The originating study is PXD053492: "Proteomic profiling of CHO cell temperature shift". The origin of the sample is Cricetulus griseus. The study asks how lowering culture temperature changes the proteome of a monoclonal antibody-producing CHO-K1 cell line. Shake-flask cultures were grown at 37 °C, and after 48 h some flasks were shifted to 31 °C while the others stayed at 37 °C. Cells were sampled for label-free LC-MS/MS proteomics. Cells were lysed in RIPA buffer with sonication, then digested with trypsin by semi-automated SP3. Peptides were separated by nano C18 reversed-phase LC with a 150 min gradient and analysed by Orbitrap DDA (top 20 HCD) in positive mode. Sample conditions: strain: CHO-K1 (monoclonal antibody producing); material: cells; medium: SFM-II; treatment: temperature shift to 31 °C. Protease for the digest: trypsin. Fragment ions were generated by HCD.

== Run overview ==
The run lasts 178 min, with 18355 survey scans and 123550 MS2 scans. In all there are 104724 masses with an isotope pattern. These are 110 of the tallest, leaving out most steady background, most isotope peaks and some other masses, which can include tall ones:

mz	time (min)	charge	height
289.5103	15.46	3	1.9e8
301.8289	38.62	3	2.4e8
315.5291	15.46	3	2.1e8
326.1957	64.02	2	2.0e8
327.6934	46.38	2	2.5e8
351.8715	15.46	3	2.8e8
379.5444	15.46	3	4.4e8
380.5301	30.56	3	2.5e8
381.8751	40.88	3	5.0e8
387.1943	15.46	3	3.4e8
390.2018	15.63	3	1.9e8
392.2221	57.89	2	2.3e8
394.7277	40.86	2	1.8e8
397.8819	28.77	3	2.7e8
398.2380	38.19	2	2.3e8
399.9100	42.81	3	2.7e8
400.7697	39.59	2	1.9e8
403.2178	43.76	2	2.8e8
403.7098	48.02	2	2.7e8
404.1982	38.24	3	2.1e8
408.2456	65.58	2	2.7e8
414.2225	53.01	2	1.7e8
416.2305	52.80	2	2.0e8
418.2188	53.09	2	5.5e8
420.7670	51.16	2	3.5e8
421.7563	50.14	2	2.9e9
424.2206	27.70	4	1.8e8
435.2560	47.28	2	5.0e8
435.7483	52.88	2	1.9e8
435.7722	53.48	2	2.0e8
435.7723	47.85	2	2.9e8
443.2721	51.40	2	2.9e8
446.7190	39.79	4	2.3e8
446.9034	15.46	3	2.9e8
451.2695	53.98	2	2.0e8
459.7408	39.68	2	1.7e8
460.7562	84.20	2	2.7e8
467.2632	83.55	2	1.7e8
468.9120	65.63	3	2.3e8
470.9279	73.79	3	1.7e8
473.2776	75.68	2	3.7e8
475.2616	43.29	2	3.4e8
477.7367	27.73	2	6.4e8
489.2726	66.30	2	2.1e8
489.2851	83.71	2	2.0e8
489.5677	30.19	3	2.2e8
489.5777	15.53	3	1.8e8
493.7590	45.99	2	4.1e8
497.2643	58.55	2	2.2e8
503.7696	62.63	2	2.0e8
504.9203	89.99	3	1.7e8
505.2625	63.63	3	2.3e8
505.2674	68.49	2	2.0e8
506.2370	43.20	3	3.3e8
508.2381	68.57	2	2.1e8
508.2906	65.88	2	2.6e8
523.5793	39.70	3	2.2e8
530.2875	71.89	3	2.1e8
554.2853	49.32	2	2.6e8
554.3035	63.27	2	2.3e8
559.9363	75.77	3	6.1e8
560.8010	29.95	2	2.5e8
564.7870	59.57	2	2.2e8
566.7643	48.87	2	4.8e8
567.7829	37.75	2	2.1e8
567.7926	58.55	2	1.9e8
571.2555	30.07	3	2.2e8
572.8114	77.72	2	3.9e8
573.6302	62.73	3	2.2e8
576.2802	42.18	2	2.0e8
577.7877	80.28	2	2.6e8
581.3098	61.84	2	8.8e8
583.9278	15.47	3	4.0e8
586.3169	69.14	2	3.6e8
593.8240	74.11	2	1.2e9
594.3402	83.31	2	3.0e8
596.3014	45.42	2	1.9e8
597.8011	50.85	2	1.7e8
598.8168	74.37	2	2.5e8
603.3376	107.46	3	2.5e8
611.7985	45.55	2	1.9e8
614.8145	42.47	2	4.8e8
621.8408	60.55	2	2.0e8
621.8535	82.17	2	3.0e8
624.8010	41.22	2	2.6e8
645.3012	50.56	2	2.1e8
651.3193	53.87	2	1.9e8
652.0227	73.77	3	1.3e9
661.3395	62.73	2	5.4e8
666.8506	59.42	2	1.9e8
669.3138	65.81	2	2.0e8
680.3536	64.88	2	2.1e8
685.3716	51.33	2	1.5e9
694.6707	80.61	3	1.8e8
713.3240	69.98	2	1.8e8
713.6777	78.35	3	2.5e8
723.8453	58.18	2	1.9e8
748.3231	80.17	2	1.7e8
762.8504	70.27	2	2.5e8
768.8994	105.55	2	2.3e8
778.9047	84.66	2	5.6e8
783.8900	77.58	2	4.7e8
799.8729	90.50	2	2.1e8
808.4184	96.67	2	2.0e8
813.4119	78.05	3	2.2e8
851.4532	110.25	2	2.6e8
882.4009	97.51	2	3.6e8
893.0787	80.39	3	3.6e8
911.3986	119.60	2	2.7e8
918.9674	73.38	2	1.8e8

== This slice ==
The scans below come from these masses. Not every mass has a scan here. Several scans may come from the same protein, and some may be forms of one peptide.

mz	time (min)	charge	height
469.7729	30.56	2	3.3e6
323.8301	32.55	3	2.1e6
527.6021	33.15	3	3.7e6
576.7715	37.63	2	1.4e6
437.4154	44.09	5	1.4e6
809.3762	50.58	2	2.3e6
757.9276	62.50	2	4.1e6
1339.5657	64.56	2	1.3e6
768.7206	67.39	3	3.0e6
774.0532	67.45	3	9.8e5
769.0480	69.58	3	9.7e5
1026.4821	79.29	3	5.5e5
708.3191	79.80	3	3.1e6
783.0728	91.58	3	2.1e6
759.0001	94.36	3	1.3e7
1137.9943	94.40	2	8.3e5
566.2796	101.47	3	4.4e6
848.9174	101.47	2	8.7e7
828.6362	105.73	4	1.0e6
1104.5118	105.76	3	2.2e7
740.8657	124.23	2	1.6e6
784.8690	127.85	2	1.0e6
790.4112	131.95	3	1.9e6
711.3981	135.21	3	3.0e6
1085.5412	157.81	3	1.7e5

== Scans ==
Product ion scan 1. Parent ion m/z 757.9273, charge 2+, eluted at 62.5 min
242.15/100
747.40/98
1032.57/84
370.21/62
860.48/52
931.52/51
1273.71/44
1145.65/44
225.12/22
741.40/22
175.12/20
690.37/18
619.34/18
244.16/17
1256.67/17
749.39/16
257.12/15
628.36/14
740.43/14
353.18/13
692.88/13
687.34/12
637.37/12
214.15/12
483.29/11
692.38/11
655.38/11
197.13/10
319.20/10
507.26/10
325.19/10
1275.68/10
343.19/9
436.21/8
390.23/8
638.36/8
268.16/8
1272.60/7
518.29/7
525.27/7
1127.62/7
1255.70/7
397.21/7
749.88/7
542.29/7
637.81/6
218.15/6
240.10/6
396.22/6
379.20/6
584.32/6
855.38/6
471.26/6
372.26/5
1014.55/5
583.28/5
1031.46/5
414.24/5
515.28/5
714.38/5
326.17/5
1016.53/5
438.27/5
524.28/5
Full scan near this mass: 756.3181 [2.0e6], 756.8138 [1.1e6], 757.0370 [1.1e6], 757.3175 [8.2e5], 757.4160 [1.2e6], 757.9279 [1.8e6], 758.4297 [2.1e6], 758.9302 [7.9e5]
Peaks accounted for: a2 (214.15); y2 (218.15); b2-17 (225.12); b2 (242.15); internal QQ (257.12); y3 (319.20); internal QLT-18 (325.19); internal QLT (343.19); b3-17 (353.18); b3 (370.21); y4 (390.23); internal QLTA (414.24); internal QQLT (471.26); b4 (483.29); y5 (518.29); y6 (619.34); y13-18(2+) (628.36); b6-17 (638.36); b6 (655.38); y7 (690.37); y14-18(2+) (692.38); y14-18(2+) 13C (692.88); y8 (747.40); y9 (860.48); y10 (931.52); y11-18 (1014.55); y11 (1032.57); y12 (1145.65); y13-18 (1255.70); y13-17 (1256.67); y13 (1273.71)
Match: IQQLTALGATQATAK
Conf.: 0.99
Protein: Prefoldin subunit 5 (Pfdn5, G3HV50)

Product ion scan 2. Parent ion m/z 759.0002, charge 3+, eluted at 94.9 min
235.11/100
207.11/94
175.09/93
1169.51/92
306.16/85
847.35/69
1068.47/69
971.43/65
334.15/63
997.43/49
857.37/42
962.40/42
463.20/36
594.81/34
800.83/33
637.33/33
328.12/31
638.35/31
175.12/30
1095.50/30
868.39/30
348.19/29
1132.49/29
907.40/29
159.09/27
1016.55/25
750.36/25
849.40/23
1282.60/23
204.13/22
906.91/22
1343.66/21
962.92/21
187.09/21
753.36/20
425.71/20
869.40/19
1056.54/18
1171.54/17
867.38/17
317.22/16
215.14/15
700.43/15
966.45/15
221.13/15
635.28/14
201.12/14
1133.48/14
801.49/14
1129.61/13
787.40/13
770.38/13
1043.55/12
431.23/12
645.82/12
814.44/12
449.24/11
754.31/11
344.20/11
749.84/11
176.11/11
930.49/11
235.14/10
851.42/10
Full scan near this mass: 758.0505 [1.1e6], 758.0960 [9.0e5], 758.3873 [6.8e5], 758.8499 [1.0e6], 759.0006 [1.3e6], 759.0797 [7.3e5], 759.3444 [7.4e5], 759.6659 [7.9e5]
Peaks accounted for: imm W (159.09); a2 (306.16); y3 (328.12); b2 (334.15); b3 (463.20); y12(2+) (635.28); y15(2+) (800.83); y8 (847.35); y16(2+) (857.37); y17(2+) (906.91); y18(2+) (971.43); y11 (1132.49)
Match: FWEVISDEHGIDPTGTYHGD
Conf.: 0.90
Protein: Tubulin beta-5 chain (TUBB5, P69893)

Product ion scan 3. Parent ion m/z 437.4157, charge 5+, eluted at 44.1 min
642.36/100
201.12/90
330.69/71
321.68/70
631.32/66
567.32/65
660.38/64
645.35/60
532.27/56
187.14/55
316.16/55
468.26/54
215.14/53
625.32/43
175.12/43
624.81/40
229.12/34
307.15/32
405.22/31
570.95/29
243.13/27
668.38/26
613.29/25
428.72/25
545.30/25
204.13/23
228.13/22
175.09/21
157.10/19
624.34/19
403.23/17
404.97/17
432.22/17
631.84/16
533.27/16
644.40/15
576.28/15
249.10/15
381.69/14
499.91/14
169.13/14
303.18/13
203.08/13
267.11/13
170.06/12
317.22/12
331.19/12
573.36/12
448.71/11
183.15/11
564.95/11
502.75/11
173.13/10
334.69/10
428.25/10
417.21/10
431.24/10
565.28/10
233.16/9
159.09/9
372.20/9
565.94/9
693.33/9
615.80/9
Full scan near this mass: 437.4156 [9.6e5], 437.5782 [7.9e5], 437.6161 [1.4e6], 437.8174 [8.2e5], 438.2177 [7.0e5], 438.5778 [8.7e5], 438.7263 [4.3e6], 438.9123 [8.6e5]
Peaks accounted for: no ion series assigned
Match: no peptide assigned
Seems to contain ions of: RPVDVTPLEQR/3 at m/z 437.24, with y1 (175.12); y2 (303.18); y3 (432.22); b4 (468.26); b5 (567.32); y5 (642.36); b6 (668.38)

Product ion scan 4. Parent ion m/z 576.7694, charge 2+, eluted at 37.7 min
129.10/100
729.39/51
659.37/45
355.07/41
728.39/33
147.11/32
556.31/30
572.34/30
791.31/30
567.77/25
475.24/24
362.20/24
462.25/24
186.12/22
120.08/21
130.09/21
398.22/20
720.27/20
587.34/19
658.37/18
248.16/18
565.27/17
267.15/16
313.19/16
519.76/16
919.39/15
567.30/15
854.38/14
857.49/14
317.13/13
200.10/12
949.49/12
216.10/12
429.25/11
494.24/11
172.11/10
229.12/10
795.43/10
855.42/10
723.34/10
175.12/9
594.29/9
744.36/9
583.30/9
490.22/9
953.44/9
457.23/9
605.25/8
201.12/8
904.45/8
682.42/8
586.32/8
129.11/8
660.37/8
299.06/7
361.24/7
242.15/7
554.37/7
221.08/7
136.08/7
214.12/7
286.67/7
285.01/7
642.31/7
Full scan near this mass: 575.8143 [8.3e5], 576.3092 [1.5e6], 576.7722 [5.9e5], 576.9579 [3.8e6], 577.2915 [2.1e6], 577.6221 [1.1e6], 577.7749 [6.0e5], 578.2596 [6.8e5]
Peaks accounted for: y1-18 (129.10); y1-17 (130.09); y1 (147.11); a2 (172.11); b2 (200.10); y3 (362.20); y4-18 (475.24); p-18(2+) (567.77); y5 (594.29); y6 (723.34); y7 (854.38); y8 (953.44)
Match: QAVMETMSQK
Conf.: 0.99
Protein: Prefoldin subunit 5 (Pfdn5, G3HV50)
Apparently also in the isolation window: KIQALQQQADDAEDR/3 at m/z 576.95, with y1 (175.12); y4 (490.22); y5 (605.25); b6 (682.42); y7 (791.31)

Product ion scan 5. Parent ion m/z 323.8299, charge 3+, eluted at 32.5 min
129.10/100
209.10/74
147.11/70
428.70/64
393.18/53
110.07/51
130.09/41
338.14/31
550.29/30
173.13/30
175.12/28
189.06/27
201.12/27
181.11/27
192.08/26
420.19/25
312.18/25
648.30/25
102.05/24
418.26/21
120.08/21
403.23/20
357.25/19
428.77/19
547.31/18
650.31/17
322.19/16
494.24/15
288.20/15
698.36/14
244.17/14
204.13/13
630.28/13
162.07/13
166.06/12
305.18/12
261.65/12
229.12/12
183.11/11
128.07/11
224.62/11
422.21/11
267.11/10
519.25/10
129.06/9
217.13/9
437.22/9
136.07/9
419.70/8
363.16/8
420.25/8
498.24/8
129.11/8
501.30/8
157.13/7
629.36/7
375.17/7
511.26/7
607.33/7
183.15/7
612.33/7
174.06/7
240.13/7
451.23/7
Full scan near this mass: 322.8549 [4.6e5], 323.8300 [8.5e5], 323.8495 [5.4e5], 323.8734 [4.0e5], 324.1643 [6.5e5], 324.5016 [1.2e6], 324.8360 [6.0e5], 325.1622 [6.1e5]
Peaks accounted for: no ion series assigned
Match: no reliable match

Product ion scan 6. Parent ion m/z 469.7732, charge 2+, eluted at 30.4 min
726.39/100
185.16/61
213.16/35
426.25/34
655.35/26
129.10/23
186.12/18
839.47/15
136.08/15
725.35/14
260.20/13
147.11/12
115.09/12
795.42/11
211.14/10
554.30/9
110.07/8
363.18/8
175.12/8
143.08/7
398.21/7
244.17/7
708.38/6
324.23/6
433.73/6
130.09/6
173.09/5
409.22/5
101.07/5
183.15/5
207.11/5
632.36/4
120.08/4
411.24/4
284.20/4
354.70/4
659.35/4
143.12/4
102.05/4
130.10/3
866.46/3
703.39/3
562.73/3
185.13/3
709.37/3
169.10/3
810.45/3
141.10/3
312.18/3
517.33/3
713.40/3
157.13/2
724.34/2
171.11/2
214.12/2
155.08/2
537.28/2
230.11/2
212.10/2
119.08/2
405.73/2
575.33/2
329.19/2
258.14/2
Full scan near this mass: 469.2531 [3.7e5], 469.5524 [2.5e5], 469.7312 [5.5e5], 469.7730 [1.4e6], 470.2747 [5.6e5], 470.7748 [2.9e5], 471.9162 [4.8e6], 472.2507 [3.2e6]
Peaks accounted for: imm Q (101.07); internal PG (155.08); internal LA-28 (157.13); internal AT (173.09); y1 (175.12); internal LA (185.13); a2 (185.16); internal TQ-18 (212.10); b2 (213.16); internal TQ (230.11); b3 (284.20); y3 (329.19); y4-17 (409.22); y8-18(2+) (411.24); y4 (426.25); y5-17 (537.28); y5 (554.30); y6 (655.35); y7-18 (708.38); y7-17 (709.37); y7 (726.39); y8 (839.47)
Match: VLATQPGPR
Conf.: 0.99
Protein: RRP12-like protein (I79_003416, G3GZW7)

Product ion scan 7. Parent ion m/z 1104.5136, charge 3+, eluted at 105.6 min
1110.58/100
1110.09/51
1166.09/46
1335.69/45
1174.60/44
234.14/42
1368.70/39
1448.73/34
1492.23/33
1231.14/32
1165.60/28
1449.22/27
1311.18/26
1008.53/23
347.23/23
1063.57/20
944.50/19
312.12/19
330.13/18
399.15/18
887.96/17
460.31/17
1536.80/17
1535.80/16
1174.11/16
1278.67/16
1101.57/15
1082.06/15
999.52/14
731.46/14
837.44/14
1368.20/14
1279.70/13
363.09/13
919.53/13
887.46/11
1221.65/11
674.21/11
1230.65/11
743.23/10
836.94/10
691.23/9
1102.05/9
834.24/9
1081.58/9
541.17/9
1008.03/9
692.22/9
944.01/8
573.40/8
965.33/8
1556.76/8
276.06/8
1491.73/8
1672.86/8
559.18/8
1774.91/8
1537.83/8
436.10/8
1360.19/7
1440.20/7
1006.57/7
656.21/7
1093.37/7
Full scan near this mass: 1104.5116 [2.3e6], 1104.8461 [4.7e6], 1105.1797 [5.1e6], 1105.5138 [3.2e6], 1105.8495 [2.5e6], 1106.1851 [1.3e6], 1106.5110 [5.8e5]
Peaks accounted for: y2 (234.14); internal C[+57.0215]D (276.06); b3-18 (312.12); b3 (330.13); y3 (347.23); internal SC[+57.0215]D (363.09); b4-18 (399.15); internal C[+57.0215]DC[+57.0215] (436.10); y4 (460.31); b5-18 (559.18); y5 (573.40); b6-18 (674.21); b6 (692.22); y7 (731.46); b7-18 (834.24); y18(2+) (836.94); y18(2+) 13C (837.44); y19(2+) (887.46); y19(2+) 13C (887.96); y9 (919.53); y20(2+) (944.01); y20(2+) 13C (944.50); b8 (965.33); y21-17(2+) (999.52); y10 (1006.57); y21(2+) (1008.03); y11 (1063.57); y22(2+) (1081.58); b9 (1093.37); y23-17(2+) (1101.57); y23(2+) (1110.09); y24-17(2+) (1165.60); y24-17(2+) 13C (1166.09); y24(2+) (1174.11); y13 (1221.65); y25(2+) (1230.65); y14 (1278.67); y15 (1335.69); y27(2+) (1368.20); y27(2+) 13C (1368.70); y29(2+) (1491.73); y17 (1535.80); y17 13C (1536.80); y18 (1672.86)
Match: EAESC[+57.0215]DC[+57.0215]LQGFQLTHSLGGGTGSGMGTLLISK
Conf.: 0.99
Protein: Tubulin beta-5 chain (TUBB5, P69893)

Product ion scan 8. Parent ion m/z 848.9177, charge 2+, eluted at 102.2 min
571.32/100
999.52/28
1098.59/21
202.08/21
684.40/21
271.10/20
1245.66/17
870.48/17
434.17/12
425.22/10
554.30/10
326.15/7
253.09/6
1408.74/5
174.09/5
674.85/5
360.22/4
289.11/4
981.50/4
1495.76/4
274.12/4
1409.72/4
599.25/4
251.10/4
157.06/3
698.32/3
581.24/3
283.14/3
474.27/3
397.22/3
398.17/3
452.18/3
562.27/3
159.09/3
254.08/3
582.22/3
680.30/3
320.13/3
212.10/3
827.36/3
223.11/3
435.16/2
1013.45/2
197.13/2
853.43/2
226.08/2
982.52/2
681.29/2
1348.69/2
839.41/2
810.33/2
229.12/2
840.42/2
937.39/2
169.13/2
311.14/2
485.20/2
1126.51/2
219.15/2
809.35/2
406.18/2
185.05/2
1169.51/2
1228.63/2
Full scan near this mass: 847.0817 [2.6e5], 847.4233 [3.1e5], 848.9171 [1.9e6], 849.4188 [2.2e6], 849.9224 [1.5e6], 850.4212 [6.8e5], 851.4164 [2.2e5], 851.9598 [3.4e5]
Peaks accounted for: imm W (159.09); a2 (174.09); b2-17 (185.05); b2 (202.08); internal PN (212.10); internal SY-28 (223.11); internal VE (229.12); internal SY (251.10); b3-18 (271.10); internal YF-28 (283.14); b3 (289.11); internal YF (311.14); internal PNN (326.15); y3 (360.22); internal SYF (398.17); internal PNNV (425.22); b4-18 (434.17); b4-17 (435.16); b4 (452.18); y4 (474.27); internal SSYF (485.20); y5-17 (554.30); internal FVEW (562.27); y5 (571.32); b5-18 (581.24); b5-17 (582.22); b5 (599.25); b6-18 (680.30); b6-17 (681.29); y6 (684.40); b6 (698.32); b7-18 (809.35); b7-17 (810.33); b7 (827.36); p-17(2+) (840.42); y7 (870.48); y8-18 (981.50); y8 (999.52); b8 (1013.45); y9 (1098.59); b9 (1126.51); y10-17 (1228.63); y10 (1245.66); y11 (1408.74); y12 (1495.76)
Match: NSSYFVEWIPNNVK
Conf.: 0.99
Protein: Tubulin beta-5 chain (TUBB5, P69893)

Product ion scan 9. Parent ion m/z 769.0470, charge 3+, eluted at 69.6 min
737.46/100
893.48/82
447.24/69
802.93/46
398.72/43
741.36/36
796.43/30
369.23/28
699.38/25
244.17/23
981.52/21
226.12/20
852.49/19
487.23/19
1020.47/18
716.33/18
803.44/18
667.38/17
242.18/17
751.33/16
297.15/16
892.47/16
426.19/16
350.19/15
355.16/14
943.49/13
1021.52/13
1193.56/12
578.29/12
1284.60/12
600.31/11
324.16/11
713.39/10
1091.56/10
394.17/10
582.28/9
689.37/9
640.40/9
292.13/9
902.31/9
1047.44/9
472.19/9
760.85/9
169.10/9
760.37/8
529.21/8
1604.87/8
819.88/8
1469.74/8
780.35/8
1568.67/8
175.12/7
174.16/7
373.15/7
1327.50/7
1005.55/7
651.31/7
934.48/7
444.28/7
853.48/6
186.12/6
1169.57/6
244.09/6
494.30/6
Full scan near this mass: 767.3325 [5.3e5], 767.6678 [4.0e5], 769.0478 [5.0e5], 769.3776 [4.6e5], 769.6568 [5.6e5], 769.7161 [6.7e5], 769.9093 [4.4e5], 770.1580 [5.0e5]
Peaks accounted for: b2 (242.18); y2 (244.17); internal APQ (297.15); internal PQE (355.16); y7(2+) (369.23); internal PQEA (426.19); y4 (444.28); internal PPVSL (494.30); y6 (640.40); b6 (667.38); y7 (737.46); y15(2+) (819.88); y8 (852.49); b8 (892.47); y9 (981.52); b9 (1021.52); y11 (1169.57); b11 (1193.56); y12 (1284.60); b14 (1568.67)
Match: LKPQEAPQEN[+0.9840]GMEDPPVSLPK
Conf.: 0.99
Protein: Nucleolar protein 56 (Nop56, G3H451)

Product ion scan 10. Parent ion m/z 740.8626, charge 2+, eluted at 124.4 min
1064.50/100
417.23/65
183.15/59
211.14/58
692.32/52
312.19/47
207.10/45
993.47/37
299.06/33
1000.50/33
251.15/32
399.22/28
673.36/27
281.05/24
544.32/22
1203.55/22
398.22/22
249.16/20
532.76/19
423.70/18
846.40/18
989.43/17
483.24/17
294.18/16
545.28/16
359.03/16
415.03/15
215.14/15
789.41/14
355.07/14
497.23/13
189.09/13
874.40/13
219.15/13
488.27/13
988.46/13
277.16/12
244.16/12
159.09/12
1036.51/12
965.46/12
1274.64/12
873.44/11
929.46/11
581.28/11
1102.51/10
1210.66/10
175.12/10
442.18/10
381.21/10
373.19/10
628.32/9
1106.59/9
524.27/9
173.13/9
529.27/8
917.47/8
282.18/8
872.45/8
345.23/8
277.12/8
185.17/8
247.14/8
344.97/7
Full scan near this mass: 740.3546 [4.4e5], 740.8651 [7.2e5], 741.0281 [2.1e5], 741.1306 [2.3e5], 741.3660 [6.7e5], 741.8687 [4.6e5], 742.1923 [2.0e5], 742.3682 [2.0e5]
Peaks accounted for: internal PL-28 (183.15); y2-18 (189.09); y2 (207.10); internal PL (211.14); internal LT (215.14); b2 (251.15); internal APL (282.18); internal PLT-18 (294.18); internal PLT (312.19); internal PGFA (373.19); b3 (398.22); y4-18 (399.22); y4 (417.23); b7(2+) (423.70); internal FFM[+15.9949] (442.18); y5 (488.27); b8(2+) (497.23); b9(2+) (532.76); b4 (545.28); b10(2+) (581.28); b5-64 (628.32); b5 (692.32); y8 (789.41); b7 (846.40); y9-64 (872.45); b8 (993.47); b9-64 (1000.50); a9 (1036.51); b9 (1064.50); b11 (1274.64)
Match: LHFFM[+15.9949]PGFAPLTS
Conf.: 0.99
Protein: Tubulin beta-5 chain (TUBB5, P69893)

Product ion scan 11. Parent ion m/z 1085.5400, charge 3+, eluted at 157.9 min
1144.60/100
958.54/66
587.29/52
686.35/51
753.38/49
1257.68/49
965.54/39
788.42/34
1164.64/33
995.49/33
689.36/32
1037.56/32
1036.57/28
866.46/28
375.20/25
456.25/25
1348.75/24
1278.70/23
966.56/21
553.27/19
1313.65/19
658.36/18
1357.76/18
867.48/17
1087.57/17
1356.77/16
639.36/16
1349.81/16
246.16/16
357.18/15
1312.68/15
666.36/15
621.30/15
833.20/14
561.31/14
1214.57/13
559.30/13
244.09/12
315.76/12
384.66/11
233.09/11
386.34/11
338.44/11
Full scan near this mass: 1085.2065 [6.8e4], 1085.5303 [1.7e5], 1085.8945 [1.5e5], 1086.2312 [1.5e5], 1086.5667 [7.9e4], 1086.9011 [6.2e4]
Peaks accounted for: no ion series assigned
Match: unassigned
Seems to contain ions of: GGELVMVPNIEAILEDFAVLGEGLVQSVEAR/3 at m/z 1085.56, with b3 (244.09); y2 (246.16); b4 (357.18); y3 (375.20); b5 (456.25); b6 (587.29); b7 (686.35); y6 (689.36); y7 (788.42); y9 (958.54); y10 (1087.57); y11 (1144.60); y12 (1257.68)

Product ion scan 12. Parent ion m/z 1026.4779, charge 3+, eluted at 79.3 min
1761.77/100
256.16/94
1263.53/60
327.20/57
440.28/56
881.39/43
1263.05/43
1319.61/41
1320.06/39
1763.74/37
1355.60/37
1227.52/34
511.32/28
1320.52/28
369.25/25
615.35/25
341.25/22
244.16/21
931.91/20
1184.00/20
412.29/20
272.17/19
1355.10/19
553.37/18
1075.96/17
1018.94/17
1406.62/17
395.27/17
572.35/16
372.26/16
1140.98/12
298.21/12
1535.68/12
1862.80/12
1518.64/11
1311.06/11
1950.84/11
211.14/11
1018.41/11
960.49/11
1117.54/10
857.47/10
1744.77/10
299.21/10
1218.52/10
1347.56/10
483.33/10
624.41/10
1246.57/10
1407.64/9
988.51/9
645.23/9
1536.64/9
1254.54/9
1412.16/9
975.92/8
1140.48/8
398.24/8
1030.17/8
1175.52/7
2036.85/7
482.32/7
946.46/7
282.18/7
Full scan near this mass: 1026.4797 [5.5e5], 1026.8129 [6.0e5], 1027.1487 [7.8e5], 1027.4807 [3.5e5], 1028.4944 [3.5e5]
Peaks accounted for: y2 (244.16); b3 (256.16); internal LAL (298.21); internal AALA (327.20); a4 (341.25); b4 (369.25); y3 (372.26); a5 (412.29); b5 (440.28); b6 (553.37); y5 (615.35); b7 (624.41); y7 (857.47); y14(2+) (881.39); y15(2+) (931.91); y8 (988.51); y17(2+) (1018.94); y18(2+) (1075.96); y9 (1117.54); y19(2+) (1140.48); y19(2+) 13C (1140.98); y20(2+) (1184.00); y21-18(2+) (1218.52); y21(2+) (1227.52); y22-17(2+) (1254.54); y22(2+) (1263.05); y23-17(2+) (1311.06); y24(2+) (1355.10); y24(2+) 13C (1355.60); y11 (1406.62); y12-17 (1518.64); y12 (1535.68); y14-17 (1744.77); y14 (1761.77); y15 (1862.80); y17 (2036.85)
Match: LAALALASSENSSTPEEC[+57.0215]EEMEINEKPK
Conf.: 0.99
Protein: Nucleolar protein 56 (Nop56, G3H451)

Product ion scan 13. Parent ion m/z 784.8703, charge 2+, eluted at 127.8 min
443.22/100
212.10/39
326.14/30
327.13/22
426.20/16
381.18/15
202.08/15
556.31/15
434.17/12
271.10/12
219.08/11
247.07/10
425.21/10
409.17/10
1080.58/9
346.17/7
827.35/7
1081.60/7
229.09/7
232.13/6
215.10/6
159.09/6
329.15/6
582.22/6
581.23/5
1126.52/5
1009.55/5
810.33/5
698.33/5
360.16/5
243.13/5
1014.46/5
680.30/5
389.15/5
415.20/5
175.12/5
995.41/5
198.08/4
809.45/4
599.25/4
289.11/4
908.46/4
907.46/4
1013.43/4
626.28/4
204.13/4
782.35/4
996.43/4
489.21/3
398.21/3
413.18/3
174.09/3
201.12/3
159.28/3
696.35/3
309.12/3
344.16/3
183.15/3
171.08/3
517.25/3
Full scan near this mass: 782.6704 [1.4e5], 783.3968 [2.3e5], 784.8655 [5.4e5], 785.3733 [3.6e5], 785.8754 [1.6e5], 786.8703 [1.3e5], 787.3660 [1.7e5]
Against scan 8, this peptide measures about 128.09 Da lighter. The peaks in common include that scan's b2, b3, b5, b7, b8 and b9. Shifted by that mass: that scan's y3 to 232.13 (y2 here), y4 to 346.17 (y3 here), y5 to 443.22 (y4 here), y6 to 556.31 (y5 here).
Peaks accounted for: imm W (159.09); a2 (174.09); b2 (202.08); internal PN (212.10); y2-17 (215.10); internal NN (229.09); y2 (232.13); b3-18 (271.10); b3 (289.11); internal PNN (326.14); y3-17 (329.15); y3 (346.17); internal VEW (415.20); y4-18 (425.21); y4-17 (426.20); b4-18 (434.17); y4 (443.22); y5 (556.31); b5-18 (581.23); b5-17 (582.22); b5 (599.25); b6-18 (680.30); b7-17 (810.33); b7 (827.35); b8 (1013.43); b9 (1126.52)
Match: NSSYFVEWIPNNV
Conf.: 0.99
Protein: Tubulin beta-5 chain (TUBB5, P69893)

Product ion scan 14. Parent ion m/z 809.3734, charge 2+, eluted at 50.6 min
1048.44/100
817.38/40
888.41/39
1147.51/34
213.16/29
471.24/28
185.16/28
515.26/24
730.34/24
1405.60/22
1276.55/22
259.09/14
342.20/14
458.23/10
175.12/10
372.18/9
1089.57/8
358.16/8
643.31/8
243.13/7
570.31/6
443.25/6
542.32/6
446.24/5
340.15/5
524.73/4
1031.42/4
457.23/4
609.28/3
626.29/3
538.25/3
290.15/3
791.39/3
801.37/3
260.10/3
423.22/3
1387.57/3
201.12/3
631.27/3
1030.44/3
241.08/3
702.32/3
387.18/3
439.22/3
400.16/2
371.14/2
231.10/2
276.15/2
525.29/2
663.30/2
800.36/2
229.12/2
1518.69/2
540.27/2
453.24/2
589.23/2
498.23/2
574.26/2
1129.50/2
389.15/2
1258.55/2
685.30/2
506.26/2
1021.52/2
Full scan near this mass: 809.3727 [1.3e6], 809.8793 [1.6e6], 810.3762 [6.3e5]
Peaks accounted for: y1 (175.12); a2 (185.16); internal EV-28 (201.12); b2 (213.16); internal EV (229.12); internal EE-28 (231.10); internal EE-18 (241.08); internal LE (243.13); internal EE (259.09); internal VC[+57.0215] (260.10); y2 (290.15); internal EEV-18 (340.15); b3 (342.20); internal EEV (358.16); internal EVC[+57.0215]-18 (371.14); internal LEE (372.18); internal EVC[+57.0215] (389.15); a4 (443.25); b4-18 (453.24); y4 (458.23); b4 (471.24); y5-17 (498.23); y5 (515.26); y10(2+) (524.73); a5 (542.32); b5 (570.31); y11(2+) (574.26); y6-17 (626.29); y6 (643.31); b6 (730.34); y8-17 (800.36); b7 (801.37); y8 (817.38); b8 (888.41); y10-18 (1030.44); y10-17 (1031.42); y10 (1048.44); y11-18 (1129.50); y11 (1147.51); y12-18 (1258.55); y12 (1276.55); y13 (1405.60); y14 (1518.69)
Match: VLEEVC[+57.0215]ASSQGPADR
Conf.: 0.99
Protein: RRP12-like protein (I79_003416, G3GZW7)

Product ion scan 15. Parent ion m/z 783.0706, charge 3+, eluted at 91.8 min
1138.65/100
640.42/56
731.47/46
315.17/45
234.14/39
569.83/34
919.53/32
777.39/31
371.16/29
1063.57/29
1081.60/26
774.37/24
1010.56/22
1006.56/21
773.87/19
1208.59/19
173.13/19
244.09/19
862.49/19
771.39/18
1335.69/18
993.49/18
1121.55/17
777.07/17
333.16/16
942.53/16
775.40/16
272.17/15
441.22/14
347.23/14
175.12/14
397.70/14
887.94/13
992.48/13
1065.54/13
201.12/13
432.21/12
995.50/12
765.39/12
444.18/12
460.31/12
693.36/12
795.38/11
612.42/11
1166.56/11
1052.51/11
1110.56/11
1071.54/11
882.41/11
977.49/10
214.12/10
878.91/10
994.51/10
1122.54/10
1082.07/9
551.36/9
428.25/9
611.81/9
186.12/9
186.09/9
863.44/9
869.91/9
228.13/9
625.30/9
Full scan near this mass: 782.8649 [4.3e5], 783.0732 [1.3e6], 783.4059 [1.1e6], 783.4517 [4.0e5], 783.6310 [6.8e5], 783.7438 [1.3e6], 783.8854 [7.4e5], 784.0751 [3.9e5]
Compared with scan 7, the neutral mass is about 964.33 Da lighter. The peaks in common include scan 7's y2, y3, y4, y7, y9, y10, y11 and y15.
Peaks accounted for: b2 (186.09); internal LGG (228.13); y2 (234.14); internal SLGG (315.17); b3 (333.16); y3 (347.23); b7-18(2+) (397.70); b8-18(2+) (441.22); b4-17 (444.18); y4 (460.31); y7 (731.47); p-18(3+) (777.07); p-17(3+) (777.39); b7-17 (795.38); b19-18(2+) (878.91); b8-17 (882.41); y9 (919.53); b21-17(2+) (992.48); b9-18 (994.51); b9-17 (995.50); y10 (1006.56); b10-17 (1052.51); y11 (1063.57); b12-17 (1166.56); y15 (1335.69)
Match: QGFQLTHSLGGGTGSGMGTLLISK
Conf.: 0.90
Protein: Tubulin beta-5 chain (TUBB5, P69893)

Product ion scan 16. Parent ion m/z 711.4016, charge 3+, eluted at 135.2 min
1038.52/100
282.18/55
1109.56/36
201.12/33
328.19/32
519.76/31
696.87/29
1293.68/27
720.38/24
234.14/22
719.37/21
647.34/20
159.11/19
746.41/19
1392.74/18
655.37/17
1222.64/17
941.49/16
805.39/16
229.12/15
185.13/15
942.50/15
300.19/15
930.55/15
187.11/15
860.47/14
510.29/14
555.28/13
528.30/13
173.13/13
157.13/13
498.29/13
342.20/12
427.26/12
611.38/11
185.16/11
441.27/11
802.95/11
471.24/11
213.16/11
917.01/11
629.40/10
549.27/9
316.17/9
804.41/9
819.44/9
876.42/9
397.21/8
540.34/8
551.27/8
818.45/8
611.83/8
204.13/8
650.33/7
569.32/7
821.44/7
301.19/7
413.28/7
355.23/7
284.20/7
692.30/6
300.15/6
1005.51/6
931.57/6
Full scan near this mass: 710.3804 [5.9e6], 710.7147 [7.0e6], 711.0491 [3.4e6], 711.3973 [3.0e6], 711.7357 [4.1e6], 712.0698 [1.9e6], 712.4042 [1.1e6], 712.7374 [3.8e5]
Peaks accounted for: internal AL-28 (157.13); internal SV-28 (159.11); a2 (173.13); internal AL (185.13); internal VL-28 (185.16); internal SV (187.11); b2 (201.12); internal VL (213.16); internal LD (229.12); y2 (234.14); b3-18 (282.18); internal VAL (284.20); b3 (300.19); internal VLD (328.19); internal LDL (342.20); internal VALA (355.23); b4 (413.28); internal DLVV (427.26); internal VLDL (441.27); y9(2+) (471.24); b5-18 (510.29); y10(2+) (519.76); b5 (528.30); y11(2+) (555.28); y12(2+) (611.83); y13(2+) (647.34); y14(2+) (696.87); y15(2+) (746.41); y16(2+) (802.95); y8 (804.41); y17(2+) (860.47); y18(2+) (917.01); y10 (1038.52); y11 (1109.56); y12 (1222.64); y13 (1293.68); y14 (1392.74)
Match: LSVLDLVVALAPHADEAAISK
Conf.: 0.99
Protein: RRP12-like protein (I79_003416, G3GZW7)

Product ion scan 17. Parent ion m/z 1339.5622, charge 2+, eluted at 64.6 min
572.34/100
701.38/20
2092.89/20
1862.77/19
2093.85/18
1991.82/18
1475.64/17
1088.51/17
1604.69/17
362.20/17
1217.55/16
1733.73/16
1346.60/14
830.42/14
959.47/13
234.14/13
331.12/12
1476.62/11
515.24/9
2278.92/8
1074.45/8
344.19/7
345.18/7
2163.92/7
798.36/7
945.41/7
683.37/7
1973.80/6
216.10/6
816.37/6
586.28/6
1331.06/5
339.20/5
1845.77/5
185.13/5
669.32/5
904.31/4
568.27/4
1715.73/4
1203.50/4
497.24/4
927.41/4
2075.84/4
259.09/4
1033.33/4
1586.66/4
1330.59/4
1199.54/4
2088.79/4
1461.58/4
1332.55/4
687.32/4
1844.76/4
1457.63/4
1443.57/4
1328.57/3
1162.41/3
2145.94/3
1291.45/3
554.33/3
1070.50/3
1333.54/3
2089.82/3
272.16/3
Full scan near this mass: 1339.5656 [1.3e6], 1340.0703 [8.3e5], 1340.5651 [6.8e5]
Peaks accounted for: b2 (185.13); internal SQ (216.10); y2 (234.14); internal EE (259.09); b3 (272.16); internal SQD (331.12); internal PIQ (339.20); y3-18 (344.19); y3-17 (345.18); y3 (362.20); b5-18 (497.24); b5 (515.24); y5-18 (554.33); b6-18 (568.27); y5 (572.34); b6 (586.28); b7-18 (669.32); y6-18 (683.37); b7 (687.32); y6 (701.38); b8-18 (798.36); b8 (816.37); y7 (830.42); b9-18 (927.41); b9 (945.41); y8 (959.47); y9-18 (1070.50); b10 (1074.45); y9 (1088.51); y10-18 (1199.54); b11 (1203.50); y10 (1217.55); y11-18 (1328.57); p-17(2+) (1331.06); b12 (1332.55); y11 (1346.60); b13-18 (1443.57); y12-18 (1457.63); b13 (1461.58); y12 (1475.64); y13-18 (1586.66); y13 (1604.69); y14-18 (1715.73); y14 (1733.73); y15-18 (1844.76); y15-17 (1845.77); y15 (1862.77); y16-18 (1973.80); y16 (1991.82); y17-17 (2075.84); b18-18 (2088.79); y17 (2092.89); y18 (2163.92); y19 (2278.92)
Match: ALSQDATEEEEEEEEEEEPIQSK
Conf.: 0.99
Protein: RRP12-like protein (I79_003416, G3GZW7)

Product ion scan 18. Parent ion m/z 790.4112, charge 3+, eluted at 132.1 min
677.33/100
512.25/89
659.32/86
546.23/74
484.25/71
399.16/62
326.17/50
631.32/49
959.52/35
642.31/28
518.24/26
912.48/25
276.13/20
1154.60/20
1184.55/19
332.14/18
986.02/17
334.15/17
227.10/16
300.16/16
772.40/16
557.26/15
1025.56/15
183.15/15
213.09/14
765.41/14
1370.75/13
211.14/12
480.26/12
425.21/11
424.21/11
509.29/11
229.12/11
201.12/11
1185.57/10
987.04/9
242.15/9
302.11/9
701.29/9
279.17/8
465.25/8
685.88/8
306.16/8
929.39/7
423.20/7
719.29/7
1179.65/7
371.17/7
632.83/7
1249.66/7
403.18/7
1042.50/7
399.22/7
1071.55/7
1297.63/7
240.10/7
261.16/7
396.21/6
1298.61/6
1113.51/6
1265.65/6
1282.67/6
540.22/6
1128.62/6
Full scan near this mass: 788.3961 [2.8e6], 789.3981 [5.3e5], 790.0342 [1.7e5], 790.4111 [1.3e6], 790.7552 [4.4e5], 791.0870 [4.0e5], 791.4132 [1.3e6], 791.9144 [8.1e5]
Peaks accounted for: b2 (201.12); b6(2+) (334.15); y8(2+) (480.26); b10(2+) (557.26); b8 (929.39); y8 (959.52); b9 (1042.50); b10 (1113.51); b11 (1184.55); b12 (1297.63)
Match: LSAEHEDFIAALIPEVILC[+57.0215]TK
Conf.: 0.90
Protein: RRP12-like protein (I79_003416, G3GZW7)

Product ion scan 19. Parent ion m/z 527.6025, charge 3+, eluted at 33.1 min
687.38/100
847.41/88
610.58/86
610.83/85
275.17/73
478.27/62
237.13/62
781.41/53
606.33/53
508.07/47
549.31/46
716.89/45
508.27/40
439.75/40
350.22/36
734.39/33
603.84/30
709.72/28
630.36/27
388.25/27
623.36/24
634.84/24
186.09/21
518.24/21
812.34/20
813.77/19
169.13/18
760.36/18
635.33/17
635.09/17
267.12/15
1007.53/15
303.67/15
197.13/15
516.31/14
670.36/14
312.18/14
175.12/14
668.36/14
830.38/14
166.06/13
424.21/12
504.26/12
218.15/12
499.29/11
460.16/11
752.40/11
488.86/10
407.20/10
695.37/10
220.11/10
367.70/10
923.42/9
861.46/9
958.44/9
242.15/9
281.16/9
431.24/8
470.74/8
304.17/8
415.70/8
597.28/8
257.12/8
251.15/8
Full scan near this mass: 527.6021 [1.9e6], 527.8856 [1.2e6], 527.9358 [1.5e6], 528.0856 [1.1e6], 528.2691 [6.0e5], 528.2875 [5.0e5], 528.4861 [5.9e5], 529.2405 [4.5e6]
Peaks accounted for: internal GQ (186.09); y2 (218.15); b2 (237.13); internal IQ (242.15); internal HI (251.15); internal QAG (257.12); y3 (275.17); b6(2+) (303.67); b3 (350.22); b7(2+) (367.70); y4 (388.25); y8-17(2+) (415.70); y8(2+) (424.21); internal QC[+57.0215]GN (460.16); b4 (478.27); y5-17 (499.29); y5 (516.31); b5 (549.31); b11(2+) (597.28); b6 (606.33); y6 (630.36); y7-17 (670.36); y7 (687.38); b7 (734.39); y8-17 (830.38); y8 (847.41); y9-17 (958.44)
Match: VHIQAGQC[+57.0215]GNQIGAK
Conf.: 0.50
Could also be: VHLQAGQC[+57.0215]GNQIGAK - 0.50
I/L variants: identical fragment masses.
Protein: Tubulin beta-5 chain (TUBB5, P69893)

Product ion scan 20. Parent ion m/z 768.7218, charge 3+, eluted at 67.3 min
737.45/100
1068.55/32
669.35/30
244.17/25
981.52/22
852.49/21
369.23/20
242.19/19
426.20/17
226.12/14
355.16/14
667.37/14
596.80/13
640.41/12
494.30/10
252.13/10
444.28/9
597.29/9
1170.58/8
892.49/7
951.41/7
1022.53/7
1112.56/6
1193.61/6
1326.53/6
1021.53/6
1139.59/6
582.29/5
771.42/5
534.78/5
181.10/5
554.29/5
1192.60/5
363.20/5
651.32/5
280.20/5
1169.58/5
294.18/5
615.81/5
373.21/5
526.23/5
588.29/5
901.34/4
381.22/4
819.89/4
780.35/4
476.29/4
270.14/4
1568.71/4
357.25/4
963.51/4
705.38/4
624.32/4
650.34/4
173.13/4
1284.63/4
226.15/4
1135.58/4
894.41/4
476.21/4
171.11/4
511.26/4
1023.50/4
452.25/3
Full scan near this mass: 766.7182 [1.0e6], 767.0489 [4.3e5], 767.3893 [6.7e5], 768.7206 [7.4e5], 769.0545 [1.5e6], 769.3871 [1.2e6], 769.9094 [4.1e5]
Against scan 9, the neutral mass is about 0.98 Da lighter. The peaks in common include scan 9's y2, y4, y6, y7, y7(2+), y8, y9 and y11. Shifted by that mass: scan 9's b11 to 1192.60.
Peaks accounted for: internal PQ (226.12); y2-18 (226.15); b2 (242.19); y2 (244.17); internal PPV (294.18); internal PQE (355.16); y3 (357.25); y7(2+) (369.23); internal PQEA (426.20); y4 (444.28); internal PPVSL (494.30); internal PQENG (526.23); b11-17(2+) (588.29); b11(2+) (596.80); y6 (640.41); b6-17 (650.34); b6 (667.37); y7 (737.45); y8 (852.49); b8 (892.49); y9-18 (963.51); y9 (981.52); b9 (1021.53); b9 13C (1022.53); y10 (1112.56); b10 (1135.58); y11 (1169.58); b11 (1192.60); b11 13C (1193.61)
Match: LKPQEAPQENGMEDPPVSLPK
Conf.: 0.99
Protein: Nucleolar protein 56 (Nop56, G3H451)

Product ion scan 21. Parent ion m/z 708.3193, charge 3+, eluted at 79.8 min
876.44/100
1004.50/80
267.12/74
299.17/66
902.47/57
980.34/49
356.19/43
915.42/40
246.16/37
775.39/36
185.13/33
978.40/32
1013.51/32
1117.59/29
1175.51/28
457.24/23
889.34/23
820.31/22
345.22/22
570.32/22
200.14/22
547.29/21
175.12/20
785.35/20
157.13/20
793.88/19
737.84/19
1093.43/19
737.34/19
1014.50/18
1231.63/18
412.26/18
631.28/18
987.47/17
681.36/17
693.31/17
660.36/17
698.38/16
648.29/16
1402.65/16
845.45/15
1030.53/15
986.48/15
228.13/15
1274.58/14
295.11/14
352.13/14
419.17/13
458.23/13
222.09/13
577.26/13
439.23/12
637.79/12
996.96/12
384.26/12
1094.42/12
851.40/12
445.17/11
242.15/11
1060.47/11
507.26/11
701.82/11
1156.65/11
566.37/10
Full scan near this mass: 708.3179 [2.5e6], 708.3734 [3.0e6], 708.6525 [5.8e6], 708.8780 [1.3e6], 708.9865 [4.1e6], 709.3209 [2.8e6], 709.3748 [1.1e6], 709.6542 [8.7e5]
Peaks accounted for: internal LQG (299.17); y3 (356.19); y4-18 (439.23); y4 (457.24); b4 (458.23); y9-17(2+) (507.26); y5 (570.32); y6-17 (681.36); y6 (698.38); b7 (820.31); y7 (845.45); y8 (902.47); b8 (980.34); y9-17 (1013.51); y9 (1030.53); b9 (1093.43)
Match: KEAESC[+57.0215]DC[+57.0215]LQGFQLTHSL
Conf.: 0.99
Protein: Tubulin beta-5 chain (TUBB5, P69893)

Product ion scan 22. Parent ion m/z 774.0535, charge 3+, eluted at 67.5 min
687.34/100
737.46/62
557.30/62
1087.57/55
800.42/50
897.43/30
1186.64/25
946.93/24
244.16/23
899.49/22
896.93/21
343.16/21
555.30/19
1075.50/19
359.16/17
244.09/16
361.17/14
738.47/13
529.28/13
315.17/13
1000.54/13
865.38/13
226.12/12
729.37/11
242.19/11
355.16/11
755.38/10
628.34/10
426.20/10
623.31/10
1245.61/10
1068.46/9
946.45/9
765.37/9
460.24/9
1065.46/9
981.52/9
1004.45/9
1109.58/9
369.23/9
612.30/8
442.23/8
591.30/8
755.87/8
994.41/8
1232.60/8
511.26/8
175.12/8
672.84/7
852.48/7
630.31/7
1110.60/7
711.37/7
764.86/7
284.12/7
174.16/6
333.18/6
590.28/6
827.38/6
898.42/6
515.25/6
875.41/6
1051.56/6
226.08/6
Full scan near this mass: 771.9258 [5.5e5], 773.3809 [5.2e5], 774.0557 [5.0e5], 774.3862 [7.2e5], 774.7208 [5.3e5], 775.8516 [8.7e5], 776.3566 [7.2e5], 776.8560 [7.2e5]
Compared with scan 20, this peptide measures about 16.00 Da heavier. Shared peaks include scan 20's b2, y2, y7, y7(2+), y8 and y9.
Peaks accounted for: b2 (242.19); y2 (244.16); y7(2+) (369.23); b9(2+) (511.26); y7 (737.46); y15(2+) (827.38); y8 (852.48); y9 (981.52)
Match: LKPQEAPQENGM[+15.9949]EDPPVSLPK
Conf.: 0.90
Protein: Nucleolar protein 56 (Nop56, G3H451)

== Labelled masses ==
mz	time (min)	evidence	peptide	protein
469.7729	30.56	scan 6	VLATQPGPR	RRP12-like protein (G3GZW7)
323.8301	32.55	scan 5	not assigned	-
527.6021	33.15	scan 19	VHIQAGQC[+57.0215]GNQIGAK (I or L uncertain)	TUBB5
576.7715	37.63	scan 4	QAVMETMSQK	Pfdn5
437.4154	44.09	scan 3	not assigned	-
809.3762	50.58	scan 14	VLEEVC[+57.0215]ASSQGPADR	RRP12-like protein (G3GZW7)
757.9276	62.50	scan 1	IQQLTALGATQATAK	Pfdn5
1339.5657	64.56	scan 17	ALSQDATEEEEEEEEEEEPIQSK	RRP12-like protein (G3GZW7)
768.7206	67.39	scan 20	LKPQEAPQENGMEDPPVSLPK	Nop56
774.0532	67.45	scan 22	LKPQEAPQENGM[+15.9949]EDPPVSLPK	Nop56
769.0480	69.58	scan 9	LKPQEAPQEN[+0.9840]GMEDPPVSLPK	Nop56
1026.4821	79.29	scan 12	LAALALASSENSSTPEEC[+57.0215]EEMEINEKPK	Nop56
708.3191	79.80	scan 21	KEAESC[+57.0215]DC[+57.0215]LQGFQLTHSL	TUBB5
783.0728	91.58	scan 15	QGFQLTHSLGGGTGSGMGTLLISK	TUBB5
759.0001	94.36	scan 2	FWEVISDEHGIDPTGTYHGD	TUBB5
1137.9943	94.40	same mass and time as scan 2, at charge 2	FWEVISDEHGIDPTGTYHGD	TUBB5
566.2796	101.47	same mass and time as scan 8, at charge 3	NSSYFVEWIPNNVK	TUBB5
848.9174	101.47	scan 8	NSSYFVEWIPNNVK	TUBB5
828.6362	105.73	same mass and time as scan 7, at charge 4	EAESC[+57.0215]DC[+57.0215]LQGFQLTHSLGGGTGSGMGTLLISK	TUBB5
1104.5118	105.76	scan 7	EAESC[+57.0215]DC[+57.0215]LQGFQLTHSLGGGTGSGMGTLLISK	TUBB5
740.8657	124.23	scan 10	LHFFM[+15.9949]PGFAPLTS	TUBB5
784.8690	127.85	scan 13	NSSYFVEWIPNNV	TUBB5
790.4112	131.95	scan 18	LSAEHEDFIAALIPEVILC[+57.0215]TK	RRP12-like protein (G3GZW7)
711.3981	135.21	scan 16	LSVLDLVVALAPHADEAAISK	RRP12-like protein (G3GZW7)
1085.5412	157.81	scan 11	not assigned	-

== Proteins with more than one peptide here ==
- Scans 1 and 4: 2 peptides of Prefoldin subunit 5 (Pfdn5, G3HV50). These scans cover residues 129-153 of its 154 residues.
- Scans 2, 7, 8, 10, 13, 15, 19 and 21: 8 peptides of Tubulin beta-5 chain (TUBB5, P69893). These scans cover residues 5-39, 122-154, 263-275 and 337-350 of its 444 residues.
- Scans 6, 14, 16, 17 and 18: 5 peptides of RRP12-like protein (I79_003416, G3GZW7). These scans cover residues 849-869, 892-906, 945-965, 1145-1167 and 1225-1233 of its 1390 residues.
- Scans 9, 12, 20 and 22: 2 peptides of Nucleolar protein 56 (Nop56, G3H451). These scans cover residues 454-481 and 486-506 of its 592 residues.